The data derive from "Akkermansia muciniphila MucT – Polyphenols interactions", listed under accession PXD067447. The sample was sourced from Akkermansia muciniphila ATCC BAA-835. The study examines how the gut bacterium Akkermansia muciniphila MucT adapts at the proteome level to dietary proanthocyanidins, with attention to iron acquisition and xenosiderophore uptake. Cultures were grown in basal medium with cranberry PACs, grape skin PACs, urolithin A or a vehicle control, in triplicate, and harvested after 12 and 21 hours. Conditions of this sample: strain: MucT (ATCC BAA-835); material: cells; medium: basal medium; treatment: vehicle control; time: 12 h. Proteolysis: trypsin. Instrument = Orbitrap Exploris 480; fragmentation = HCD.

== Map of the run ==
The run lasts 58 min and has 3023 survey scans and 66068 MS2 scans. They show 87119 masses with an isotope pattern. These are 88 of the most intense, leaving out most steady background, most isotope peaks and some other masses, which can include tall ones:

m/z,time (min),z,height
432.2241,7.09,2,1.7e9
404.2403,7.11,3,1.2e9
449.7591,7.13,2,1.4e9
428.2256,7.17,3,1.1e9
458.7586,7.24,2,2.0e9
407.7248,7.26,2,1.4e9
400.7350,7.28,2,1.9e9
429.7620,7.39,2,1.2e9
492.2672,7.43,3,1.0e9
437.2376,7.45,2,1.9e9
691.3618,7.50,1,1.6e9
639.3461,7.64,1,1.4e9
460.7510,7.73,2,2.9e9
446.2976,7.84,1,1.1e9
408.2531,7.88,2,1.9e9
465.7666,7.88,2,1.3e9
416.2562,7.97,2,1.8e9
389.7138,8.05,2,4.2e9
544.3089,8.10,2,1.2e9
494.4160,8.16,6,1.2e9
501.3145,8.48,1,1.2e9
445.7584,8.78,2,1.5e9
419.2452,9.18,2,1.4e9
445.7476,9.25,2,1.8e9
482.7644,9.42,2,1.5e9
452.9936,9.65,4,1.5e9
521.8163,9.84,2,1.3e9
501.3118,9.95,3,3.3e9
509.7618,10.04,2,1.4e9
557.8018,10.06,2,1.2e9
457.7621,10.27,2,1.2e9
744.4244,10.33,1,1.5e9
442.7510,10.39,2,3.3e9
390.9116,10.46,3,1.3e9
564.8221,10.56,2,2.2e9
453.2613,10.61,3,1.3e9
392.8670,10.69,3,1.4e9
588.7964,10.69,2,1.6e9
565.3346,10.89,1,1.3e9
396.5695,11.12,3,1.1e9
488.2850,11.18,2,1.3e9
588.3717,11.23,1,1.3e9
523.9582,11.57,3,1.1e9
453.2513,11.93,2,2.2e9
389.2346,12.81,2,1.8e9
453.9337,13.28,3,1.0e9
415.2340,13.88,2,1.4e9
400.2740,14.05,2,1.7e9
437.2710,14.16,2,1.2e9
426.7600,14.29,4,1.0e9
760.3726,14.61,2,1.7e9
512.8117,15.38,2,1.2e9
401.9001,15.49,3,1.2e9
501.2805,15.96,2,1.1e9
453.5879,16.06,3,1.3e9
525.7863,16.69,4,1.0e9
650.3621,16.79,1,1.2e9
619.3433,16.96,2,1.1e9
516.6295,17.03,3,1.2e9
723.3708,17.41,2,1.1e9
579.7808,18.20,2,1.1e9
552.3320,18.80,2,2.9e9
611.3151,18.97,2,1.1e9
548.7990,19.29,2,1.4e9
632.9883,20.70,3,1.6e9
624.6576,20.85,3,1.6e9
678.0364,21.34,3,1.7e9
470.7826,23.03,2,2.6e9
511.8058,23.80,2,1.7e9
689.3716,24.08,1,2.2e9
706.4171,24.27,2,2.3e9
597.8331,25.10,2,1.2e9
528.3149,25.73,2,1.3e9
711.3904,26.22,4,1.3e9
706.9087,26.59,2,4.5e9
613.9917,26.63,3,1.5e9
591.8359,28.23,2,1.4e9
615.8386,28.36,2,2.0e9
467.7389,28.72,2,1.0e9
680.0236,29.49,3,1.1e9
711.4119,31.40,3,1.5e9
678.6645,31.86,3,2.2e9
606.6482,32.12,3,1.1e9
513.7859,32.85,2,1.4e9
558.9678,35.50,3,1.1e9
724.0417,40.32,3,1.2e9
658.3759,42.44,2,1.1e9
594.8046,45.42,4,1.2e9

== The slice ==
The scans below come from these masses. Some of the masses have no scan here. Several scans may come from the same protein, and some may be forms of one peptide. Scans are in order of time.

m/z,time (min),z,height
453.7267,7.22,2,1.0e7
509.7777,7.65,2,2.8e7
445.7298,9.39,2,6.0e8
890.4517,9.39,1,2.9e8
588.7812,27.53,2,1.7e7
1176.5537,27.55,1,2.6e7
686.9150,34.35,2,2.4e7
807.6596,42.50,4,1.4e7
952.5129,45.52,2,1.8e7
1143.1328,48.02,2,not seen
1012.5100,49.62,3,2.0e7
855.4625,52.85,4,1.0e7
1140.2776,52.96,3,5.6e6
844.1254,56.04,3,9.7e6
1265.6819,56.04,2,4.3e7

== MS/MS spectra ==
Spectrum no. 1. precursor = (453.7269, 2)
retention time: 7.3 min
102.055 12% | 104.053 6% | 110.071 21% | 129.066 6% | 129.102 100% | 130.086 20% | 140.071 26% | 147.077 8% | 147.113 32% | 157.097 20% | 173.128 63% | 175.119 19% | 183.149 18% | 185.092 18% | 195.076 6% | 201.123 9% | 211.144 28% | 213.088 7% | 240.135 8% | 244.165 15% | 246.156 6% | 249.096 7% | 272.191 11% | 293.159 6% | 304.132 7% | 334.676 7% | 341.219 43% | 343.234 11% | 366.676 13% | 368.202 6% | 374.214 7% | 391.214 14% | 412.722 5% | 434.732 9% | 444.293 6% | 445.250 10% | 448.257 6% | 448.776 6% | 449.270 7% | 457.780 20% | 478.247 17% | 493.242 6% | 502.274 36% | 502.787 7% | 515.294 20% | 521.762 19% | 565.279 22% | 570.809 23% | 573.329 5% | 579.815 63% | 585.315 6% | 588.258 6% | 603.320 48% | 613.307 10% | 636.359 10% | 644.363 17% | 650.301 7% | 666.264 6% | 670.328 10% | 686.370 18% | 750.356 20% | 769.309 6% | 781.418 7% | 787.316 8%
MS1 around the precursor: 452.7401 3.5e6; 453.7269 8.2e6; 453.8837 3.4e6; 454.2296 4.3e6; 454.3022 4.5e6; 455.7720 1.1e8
Labelled peaks: {"y1+": 175.119, "y2+": 246.156, "y3+": 374.214, "y4+": 445.250, "y5+": 502.274, "y6+": 603.320, "y7+": 750.356, "b2+": 157.097, "b3+": 304.132, "y6-H2O+": 585.315, "y6-H2O++": 293.159, "y7-H2O++": 366.676, "b3-CH4SO+": 240.135, "a2+": 129.102, "Imm-M": 104.053}
Proposed peptides:
1. GVM[Oxidation]TGAQAR | very high, 99%
From: Small ribosomal subunit protein uS8 (rpsH, B2UQM4)
Looks chimeric with: ETSSSSHAETPVK [z=3] - y1+ 147.113, y3+ 343.234, y6+ 644.363, y7+ 781.418, b8+ 787.316

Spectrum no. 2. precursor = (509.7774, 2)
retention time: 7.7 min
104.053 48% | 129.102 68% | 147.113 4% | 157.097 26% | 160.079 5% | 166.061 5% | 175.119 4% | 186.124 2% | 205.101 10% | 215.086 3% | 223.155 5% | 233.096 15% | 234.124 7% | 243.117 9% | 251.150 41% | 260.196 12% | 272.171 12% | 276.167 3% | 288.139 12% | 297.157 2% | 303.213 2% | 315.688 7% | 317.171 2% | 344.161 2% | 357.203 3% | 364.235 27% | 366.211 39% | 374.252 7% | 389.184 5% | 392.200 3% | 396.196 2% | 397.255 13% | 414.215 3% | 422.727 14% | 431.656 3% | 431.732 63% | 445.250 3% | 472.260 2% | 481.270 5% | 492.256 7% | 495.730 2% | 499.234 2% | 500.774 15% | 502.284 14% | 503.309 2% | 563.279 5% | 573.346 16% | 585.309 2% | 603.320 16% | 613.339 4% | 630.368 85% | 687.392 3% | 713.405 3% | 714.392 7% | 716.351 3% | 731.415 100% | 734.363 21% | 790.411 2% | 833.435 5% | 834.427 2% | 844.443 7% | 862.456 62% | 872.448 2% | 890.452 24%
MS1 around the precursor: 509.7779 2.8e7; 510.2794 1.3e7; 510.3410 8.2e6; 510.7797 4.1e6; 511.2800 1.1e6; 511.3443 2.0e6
Labelled peaks: {"y1+": 147.113, "y2+": 303.213, "y3+": 374.252, "y5+": 573.346, "y6+": 630.368, "y6++": 315.688, "y7+": 731.415, "y7++": 366.211, "y8+": 862.456, "y8++": 431.732, "y9++": 481.270, "b2+": 157.097, "b3+": 288.139, "b4+": 389.184, "b9+": 872.448, "y6-NH3+": 613.339, "y7-H2O+": 713.405, "y7-NH3+": 714.392, "y7-H2O++": 357.203, "y8-H2O+": 844.443, "y8-H2O++": 422.727, "y9-H2O++": 472.260, "b6-H2O+": 499.234, "a2+": 129.102, "prec-H2O++": 500.774, "internal MT-CO": 205.101, "internal MT-H2O": 215.086, "internal MT": 233.096, "Imm-M": 104.053}
Proposed peptides:
1. GVMTGAQARK | very high, 99%
From: Small ribosomal subunit protein uS8 (rpsH, B2UQM4)

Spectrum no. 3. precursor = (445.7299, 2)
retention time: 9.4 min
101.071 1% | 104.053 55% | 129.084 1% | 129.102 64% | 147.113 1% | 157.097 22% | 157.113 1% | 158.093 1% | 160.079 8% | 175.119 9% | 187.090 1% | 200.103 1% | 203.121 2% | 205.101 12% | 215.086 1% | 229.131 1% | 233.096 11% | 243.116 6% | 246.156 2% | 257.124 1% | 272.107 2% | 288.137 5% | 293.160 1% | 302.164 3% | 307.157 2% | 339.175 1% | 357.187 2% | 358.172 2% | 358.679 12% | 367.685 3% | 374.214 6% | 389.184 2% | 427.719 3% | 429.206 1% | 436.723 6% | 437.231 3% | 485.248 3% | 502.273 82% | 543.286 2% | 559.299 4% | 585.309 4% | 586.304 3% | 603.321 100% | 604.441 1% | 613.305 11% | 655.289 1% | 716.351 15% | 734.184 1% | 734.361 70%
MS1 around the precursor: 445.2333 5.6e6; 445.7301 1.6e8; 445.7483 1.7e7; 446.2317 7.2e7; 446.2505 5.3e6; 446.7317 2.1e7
Compared with scan 1, this peptide measures about 15.99 Da lighter. Recurring here: scan 1's b2+, y1+, y2+, y3+, y5+ and y6+. Shifted by that mass: scan 1's b3+ to 288.137, y7+ to 734.361.
Labelled peaks: {"y1+": 175.119, "y2+": 246.156, "y3+": 374.214, "y5+": 502.273, "y6+": 603.321, "y6++": 302.164, "y7+": 734.361, "y7++": 367.685, "b2+": 157.097, "b3+": 288.137, "b4+": 389.184, "y1-NH3+": 158.093, "y2-NH3+": 229.131, "y3-NH3+": 357.187, "y5-NH3+": 485.248, "y6-H2O+": 585.309, "y6-H2O++": 293.160, "y7-H2O++": 358.679, "a2+": 129.102, "prec-H2O++": 436.723, "internal AQ": 200.103, "internal MT-CO": 205.101, "internal MT-H2O": 215.086, "internal MT": 233.096, "internal GAQ": 257.124, "internal TGAQ": 358.172, "Imm-Q": 101.071, "Imm-M": 104.053}
Proposed peptides:
1. GVMTGAQAR | very high, 99%
From: Small ribosomal subunit protein uS8 (rpsH, B2UQM4)

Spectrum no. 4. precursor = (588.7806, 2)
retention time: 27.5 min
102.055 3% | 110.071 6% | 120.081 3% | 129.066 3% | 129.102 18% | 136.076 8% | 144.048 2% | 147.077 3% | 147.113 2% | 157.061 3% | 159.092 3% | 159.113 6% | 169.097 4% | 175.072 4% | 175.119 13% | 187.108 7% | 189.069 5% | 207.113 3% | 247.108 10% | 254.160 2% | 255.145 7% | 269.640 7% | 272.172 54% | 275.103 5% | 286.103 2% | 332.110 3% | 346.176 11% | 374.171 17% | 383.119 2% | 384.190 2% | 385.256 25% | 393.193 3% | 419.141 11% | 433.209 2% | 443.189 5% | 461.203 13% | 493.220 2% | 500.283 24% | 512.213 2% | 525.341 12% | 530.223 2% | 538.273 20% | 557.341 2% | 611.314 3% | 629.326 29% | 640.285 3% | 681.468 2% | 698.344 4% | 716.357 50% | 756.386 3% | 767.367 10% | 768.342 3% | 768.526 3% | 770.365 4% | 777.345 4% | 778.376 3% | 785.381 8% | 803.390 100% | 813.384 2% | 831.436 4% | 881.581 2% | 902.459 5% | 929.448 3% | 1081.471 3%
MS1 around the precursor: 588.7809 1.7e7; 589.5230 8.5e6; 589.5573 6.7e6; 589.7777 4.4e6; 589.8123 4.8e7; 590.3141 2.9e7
Labelled peaks: {"y1+": 175.119, "y2+": 272.172, "y3+": 385.256, "y4+": 500.283, "y5+": 629.326, "y6+": 716.357, "y7+": 803.390, "y8+": 902.459, "b2+": 275.103, "b3+": 374.171, "b4+": 461.203, "y2-H2O+": 254.160, "y2-NH3+": 255.145, "y5-H2O+": 611.314, "y6-H2O+": 698.344, "y7-H2O+": 785.381, "y7-H2O++": 393.193, "b4-H2O+": 443.189, "b5-H2O+": 530.223, "a2+": 247.108, "a3+": 346.176, "a4+": 433.209, "internal SS-CO": 147.077, "internal SS-H2O": 157.061, "internal VS-CO": 159.113, "internal VS-H2O": 169.097, "internal SS": 175.072, "internal VS": 187.108, "internal SED": 332.110, "internal SSED": 419.141, "Imm-E": 102.055, "Imm-Y": 136.076}
Proposed peptides:
1. [Gln->pyro-Glu]-QYVSSEDIPR | very high, 99%
From: Small ribosomal subunit protein uS8 (rpsH, B2UQM4)

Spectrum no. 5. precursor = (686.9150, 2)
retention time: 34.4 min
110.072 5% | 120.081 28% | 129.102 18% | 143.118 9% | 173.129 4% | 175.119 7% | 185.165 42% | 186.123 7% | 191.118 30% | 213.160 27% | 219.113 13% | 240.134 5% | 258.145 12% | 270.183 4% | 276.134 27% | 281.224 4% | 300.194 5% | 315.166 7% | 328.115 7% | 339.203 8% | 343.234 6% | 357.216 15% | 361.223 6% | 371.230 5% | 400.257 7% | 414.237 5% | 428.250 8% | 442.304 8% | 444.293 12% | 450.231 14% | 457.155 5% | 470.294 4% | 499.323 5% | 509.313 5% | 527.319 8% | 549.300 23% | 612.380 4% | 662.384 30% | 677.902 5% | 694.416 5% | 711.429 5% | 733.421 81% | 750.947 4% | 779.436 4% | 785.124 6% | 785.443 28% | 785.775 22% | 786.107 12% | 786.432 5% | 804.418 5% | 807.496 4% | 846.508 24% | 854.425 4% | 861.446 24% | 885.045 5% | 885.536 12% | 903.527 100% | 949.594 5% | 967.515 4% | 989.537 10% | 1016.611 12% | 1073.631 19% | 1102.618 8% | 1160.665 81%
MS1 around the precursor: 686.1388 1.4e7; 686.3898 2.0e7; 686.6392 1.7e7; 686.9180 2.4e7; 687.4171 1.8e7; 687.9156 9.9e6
Labelled peaks: {"y1+": 175.119, "y4+": 450.231, "y5+": 549.300, "y6+": 662.384, "y7+": 733.421, "y8+": 846.508, "y9+": 903.527, "y10+": 1016.611, "y11+": 1073.631, "y12+": 1160.665, "b2+": 213.160, "b3+": 300.194, "b4+": 357.216, "b5+": 470.294, "b6+": 527.319, "b4-H2O+": 339.203, "b6-H2O+": 509.313, "a2+": 185.165, "a5+": 442.304, "a6+": 499.323, "prec-H2O++": 677.902, "internal LSG-H2O": 240.134, "internal LSG": 258.145, "internal SGLG": 315.166, "internal LSGL": 371.230}
Proposed peptides:
1. VLSGLGIAIVSTSR | very high, 99%
From: Small ribosomal subunit protein uS8 (rpsH, B2UQM4)
Looks chimeric with: AFGLPDDEKGVLIGKVLKGSSADGVLR [z=4] - b2+ 219.113, b3+ 276.134, y4+ 444.293, y8+ 804.418, y9+ 861.446, y10+ 989.537, y11+ 1102.618

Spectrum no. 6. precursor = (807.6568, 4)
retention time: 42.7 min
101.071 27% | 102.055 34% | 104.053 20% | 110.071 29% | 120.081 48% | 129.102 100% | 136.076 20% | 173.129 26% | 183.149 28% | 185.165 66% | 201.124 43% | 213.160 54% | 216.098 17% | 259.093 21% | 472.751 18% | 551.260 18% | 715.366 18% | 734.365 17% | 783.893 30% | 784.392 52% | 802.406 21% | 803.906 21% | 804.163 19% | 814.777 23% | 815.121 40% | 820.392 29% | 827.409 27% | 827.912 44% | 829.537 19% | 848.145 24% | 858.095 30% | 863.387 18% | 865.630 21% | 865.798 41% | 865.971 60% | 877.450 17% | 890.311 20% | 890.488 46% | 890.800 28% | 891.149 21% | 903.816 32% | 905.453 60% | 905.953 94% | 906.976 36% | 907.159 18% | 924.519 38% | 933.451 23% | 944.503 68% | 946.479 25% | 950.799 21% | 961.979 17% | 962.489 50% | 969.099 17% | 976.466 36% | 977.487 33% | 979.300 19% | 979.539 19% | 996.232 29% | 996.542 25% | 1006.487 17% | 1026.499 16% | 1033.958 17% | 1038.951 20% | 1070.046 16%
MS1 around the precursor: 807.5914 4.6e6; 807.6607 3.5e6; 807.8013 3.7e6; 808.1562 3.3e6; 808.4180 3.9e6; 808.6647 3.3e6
Labelled peaks: nothing assigned
Proposed peptides: no reliable match

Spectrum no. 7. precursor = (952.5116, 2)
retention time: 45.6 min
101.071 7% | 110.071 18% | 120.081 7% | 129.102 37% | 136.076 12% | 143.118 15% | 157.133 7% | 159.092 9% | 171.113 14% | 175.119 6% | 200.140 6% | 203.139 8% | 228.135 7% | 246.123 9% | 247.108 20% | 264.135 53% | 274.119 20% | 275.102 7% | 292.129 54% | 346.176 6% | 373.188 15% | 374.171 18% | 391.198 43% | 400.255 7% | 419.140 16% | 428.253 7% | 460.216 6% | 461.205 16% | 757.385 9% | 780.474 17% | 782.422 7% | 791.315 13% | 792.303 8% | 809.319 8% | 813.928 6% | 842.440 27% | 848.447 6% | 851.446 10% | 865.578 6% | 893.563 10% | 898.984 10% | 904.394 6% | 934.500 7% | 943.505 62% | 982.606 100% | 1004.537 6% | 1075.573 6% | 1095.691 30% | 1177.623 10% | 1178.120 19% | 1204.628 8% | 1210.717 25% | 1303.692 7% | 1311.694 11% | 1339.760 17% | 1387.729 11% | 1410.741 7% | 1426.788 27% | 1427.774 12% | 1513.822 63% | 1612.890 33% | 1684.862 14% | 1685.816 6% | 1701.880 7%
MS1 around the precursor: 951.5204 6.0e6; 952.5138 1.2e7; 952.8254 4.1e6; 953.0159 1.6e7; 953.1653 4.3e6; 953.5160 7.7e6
Labelled peaks: {"y2+": 203.139, "y10+": 982.606, "y11+": 1095.691, "y12+": 1210.717, "y13+": 1339.760, "y14+": 1426.788, "y15+": 1513.822, "y16+": 1612.890, "b2+": 292.129, "b3+": 391.198, "b12+": 1387.729, "b16+": 1701.880, "b16++": 851.446, "b2-H2O+": 274.119, "b2-NH3+": 275.102, "b3-H2O+": 373.188, "b3-NH3+": 374.171, "b4-H2O+": 460.216, "b4-NH3+": 461.205, "b7-H2O+": 791.315, "b7-NH3+": 792.303, "b14-H2O++": 757.385, "b15-H2O++": 813.928, "b16-NH3+": 1684.862, "b16-H2O++": 842.440, "b17-H2O++": 898.984, "a1+": 101.071, "a2+": 264.135, "prec-H2O++": 943.505, "internal GL-CO": 143.118, "internal GL": 171.113, "internal GLG": 228.135, "internal SSED": 419.140, "Imm-Y": 136.076}
Proposed peptides:
1. QYVSSEDIPRVLSGLGIA | very high, 99%
From: Small ribosomal subunit protein uS8 (rpsH, B2UQM4)

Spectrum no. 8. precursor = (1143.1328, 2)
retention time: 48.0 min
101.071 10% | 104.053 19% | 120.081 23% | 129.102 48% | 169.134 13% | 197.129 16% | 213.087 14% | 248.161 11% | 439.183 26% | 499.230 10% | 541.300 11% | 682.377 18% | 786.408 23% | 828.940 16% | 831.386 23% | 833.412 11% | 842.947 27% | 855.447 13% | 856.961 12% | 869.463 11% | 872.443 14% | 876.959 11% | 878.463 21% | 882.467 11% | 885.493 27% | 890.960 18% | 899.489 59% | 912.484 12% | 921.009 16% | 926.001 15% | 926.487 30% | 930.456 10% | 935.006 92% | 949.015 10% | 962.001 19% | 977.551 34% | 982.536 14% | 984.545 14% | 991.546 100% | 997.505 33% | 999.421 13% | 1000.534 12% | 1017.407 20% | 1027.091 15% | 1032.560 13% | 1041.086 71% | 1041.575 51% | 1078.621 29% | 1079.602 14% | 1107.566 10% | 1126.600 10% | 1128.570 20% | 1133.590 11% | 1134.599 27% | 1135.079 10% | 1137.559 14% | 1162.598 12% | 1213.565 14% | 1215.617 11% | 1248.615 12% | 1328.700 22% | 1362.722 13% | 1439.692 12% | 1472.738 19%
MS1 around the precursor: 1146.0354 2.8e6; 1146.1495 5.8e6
Labelled peaks: {"b9+": 872.443, "b10+": 1000.534, "b12+": 1215.617, "b13+": 1328.700, "b16++": 786.408, "b17++": 842.947, "b18++": 899.489, "b19++": 935.006, "b20++": 991.546, "b21++": 1041.086, "b6-H2O+": 499.230, "b10-H2O+": 982.536, "b18-NH3++": 890.960, "b19-H2O++": 926.001, "b19-NH3++": 926.487, "b21-NH3++": 1032.560, "a2+": 129.102, "prec-NH3++": 1134.599, "Imm-Q": 101.071, "Imm-M": 104.053}
Proposed peptides:
1. GVMTGAQARKQSIGGELLALVW | high, 90%
From: Small ribosomal subunit protein uS8 (rpsH, B2UQM4)

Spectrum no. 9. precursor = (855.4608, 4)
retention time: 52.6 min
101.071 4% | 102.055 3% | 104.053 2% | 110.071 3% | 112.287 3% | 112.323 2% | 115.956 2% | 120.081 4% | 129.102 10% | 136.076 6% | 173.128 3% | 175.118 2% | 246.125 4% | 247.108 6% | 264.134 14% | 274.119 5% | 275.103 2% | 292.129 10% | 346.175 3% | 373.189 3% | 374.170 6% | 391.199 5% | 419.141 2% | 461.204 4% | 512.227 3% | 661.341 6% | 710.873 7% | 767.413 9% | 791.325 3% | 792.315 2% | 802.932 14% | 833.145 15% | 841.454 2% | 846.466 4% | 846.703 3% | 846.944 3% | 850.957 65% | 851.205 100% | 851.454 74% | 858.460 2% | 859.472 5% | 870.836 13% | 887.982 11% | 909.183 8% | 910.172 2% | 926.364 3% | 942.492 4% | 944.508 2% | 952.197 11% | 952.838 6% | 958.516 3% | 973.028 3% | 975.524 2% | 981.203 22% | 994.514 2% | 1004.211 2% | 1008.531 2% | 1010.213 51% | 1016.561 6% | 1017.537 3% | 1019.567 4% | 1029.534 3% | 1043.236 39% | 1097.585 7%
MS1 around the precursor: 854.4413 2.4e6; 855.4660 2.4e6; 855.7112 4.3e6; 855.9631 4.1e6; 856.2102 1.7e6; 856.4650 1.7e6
Against scan 7, the neutral mass is about 1514.81 Da heavier. Recurring here: scan 7's b2+, b3+ and b16++.
Labelled peaks: {"y1+": 175.118, "y13++": 661.341, "y14++": 710.873, "y15++": 767.413, "y16++": 802.932, "y17++": 859.472, "y18++": 887.982, "y19++": 944.508, "y20++": 973.028, "y21++": 1016.561, "y25+++": 833.145, "y26+++": 870.836, "y27+++": 909.183, "y28+++": 952.197, "y29+++": 981.203, "y30+++": 1010.213, "y31+++": 1043.236, "y32+++": 1097.585, "b2+": 292.129, "b3+": 391.199, "b16++": 851.454, "y10-NH3+": 1029.534, "b2-H2O+": 274.119, "b2-NH3+": 275.103, "b3-H2O+": 373.189, "b3-NH3+": 374.170, "b4-NH3+": 461.204, "b7-H2O+": 791.325, "b7-NH3+": 792.315, "a1+": 101.071, "a2+": 264.134, "prec-H2O++++": 850.957, "prec-NH3++++": 851.205, "internal SSED": 419.141, "Imm-E": 102.055, "Imm-M": 104.053, "Imm-Y": 136.076}
Proposed peptides:
1. QYVSSEDIPRVLSGLGIAIVSTSRGVMTGAQAR | very high, 99%
From: Small ribosomal subunit protein uS8 (rpsH, B2UQM4)

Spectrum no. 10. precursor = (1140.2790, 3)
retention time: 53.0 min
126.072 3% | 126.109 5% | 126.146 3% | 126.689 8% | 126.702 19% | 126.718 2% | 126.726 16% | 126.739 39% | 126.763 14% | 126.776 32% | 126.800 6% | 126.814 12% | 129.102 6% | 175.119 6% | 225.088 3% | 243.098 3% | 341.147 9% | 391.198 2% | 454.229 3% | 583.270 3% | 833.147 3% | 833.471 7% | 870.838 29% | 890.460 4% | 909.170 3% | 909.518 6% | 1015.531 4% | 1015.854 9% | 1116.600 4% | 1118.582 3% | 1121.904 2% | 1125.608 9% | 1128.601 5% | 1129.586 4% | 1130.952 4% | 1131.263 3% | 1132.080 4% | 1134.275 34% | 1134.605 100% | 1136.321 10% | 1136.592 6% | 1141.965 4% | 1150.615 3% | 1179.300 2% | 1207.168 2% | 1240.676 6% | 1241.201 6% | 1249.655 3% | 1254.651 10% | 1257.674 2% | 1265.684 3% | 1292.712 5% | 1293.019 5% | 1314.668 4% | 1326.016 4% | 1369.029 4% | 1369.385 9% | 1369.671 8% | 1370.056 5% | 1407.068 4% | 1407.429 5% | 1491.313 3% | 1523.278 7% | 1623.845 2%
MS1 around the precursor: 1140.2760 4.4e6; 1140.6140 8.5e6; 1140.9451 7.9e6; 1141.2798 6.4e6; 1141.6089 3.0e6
Labelled peaks: {"y1+": 175.119, "y9+": 890.460, "b3+": 391.198, "b30++": 1523.278, "y25-NH3++": 1240.676, "prec-H2O+++": 1134.275, "prec-NH3+++": 1134.605}
Proposed peptides:
1. QYVSSEDIPRVLSGLGIAIVSTSRGVMTGAQAR | low, 60%
From: Small ribosomal subunit protein uS8 (rpsH, B2UQM4), if the peptide is right

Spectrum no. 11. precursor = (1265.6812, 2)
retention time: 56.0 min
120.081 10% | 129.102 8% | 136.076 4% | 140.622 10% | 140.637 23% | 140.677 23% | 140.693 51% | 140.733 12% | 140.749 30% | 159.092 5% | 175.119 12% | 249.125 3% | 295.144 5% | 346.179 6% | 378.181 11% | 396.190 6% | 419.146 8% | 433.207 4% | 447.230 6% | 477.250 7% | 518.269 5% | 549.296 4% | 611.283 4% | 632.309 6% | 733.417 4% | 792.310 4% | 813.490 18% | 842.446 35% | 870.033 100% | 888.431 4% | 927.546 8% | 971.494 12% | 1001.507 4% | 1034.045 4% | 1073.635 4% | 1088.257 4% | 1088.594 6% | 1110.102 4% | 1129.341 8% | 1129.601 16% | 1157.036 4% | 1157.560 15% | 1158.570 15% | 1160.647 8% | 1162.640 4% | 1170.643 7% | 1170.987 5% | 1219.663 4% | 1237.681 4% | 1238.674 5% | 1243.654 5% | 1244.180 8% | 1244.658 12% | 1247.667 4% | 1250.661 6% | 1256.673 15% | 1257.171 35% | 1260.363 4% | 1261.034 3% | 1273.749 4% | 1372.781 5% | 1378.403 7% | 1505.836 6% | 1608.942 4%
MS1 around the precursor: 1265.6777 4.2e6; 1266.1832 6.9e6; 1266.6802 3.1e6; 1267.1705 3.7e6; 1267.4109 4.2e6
Against scan 5, this peptide measures about 1157.53 Da heavier. Recurring here: that scan's y1+, y5+, y7+ and y11+.
Labelled peaks: {"y1+": 175.119, "y5+": 549.296, "y7+": 733.417, "y11+": 1073.635, "y13+": 1273.749, "y16++": 813.490, "y17++": 870.033, "y18++": 927.546, "b7+": 792.310, "y4-NH3+": 433.207, "y16-NH3+": 1608.942, "a3+": 346.179, "prec-H2O++": 1256.673, "prec-NH3++": 1257.171, "Imm-Y": 136.076}
Proposed peptides:
1. [Gln->pyro-Glu]-QYVSSEDIPRVLSGLGIAIVSTSR | high, 90%
From: Small ribosomal subunit protein uS8 (rpsH, B2UQM4)

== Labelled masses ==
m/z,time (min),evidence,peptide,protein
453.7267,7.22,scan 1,GVM[Oxidation]TGAQAR,rpsH
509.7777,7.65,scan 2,GVMTGAQARK,rpsH
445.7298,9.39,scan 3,GVMTGAQAR,rpsH
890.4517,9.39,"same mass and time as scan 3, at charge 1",GVMTGAQAR,rpsH
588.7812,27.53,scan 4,[Gln->pyro-Glu]-QYVSSEDIPR,rpsH
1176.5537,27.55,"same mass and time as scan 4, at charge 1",[Gln->pyro-Glu]-QYVSSEDIPR,rpsH
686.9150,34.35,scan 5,VLSGLGIAIVSTSR,rpsH
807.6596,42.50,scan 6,not assigned,-
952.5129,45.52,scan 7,QYVSSEDIPRVLSGLGIA,rpsH
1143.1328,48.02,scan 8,GVMTGAQARKQSIGGELLALVW,rpsH
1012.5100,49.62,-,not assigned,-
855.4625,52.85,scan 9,QYVSSEDIPRVLSGLGIAIVSTSRGVMTGAQAR,rpsH
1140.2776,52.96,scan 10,QYVSSEDIPRVLSGLGIAIVSTSRGVMTGAQAR (uncertain),"rpsH, if the peptide is right"
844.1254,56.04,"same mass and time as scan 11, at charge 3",[Gln->pyro-Glu]-QYVSSEDIPRVLSGLGIAIVSTSR,rpsH
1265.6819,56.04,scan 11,[Gln->pyro-Glu]-QYVSSEDIPRVLSGLGIAIVSTSR,rpsH

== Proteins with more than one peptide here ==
- Scans 1, 2, 3, 4, 5, 7, 8, 9 and 11: 8 peptides of Small ribosomal subunit protein uS8 (rpsH, B2UQM4). These scans cover residues 88-133 of its 133 residues. Scan 10 may belong here too.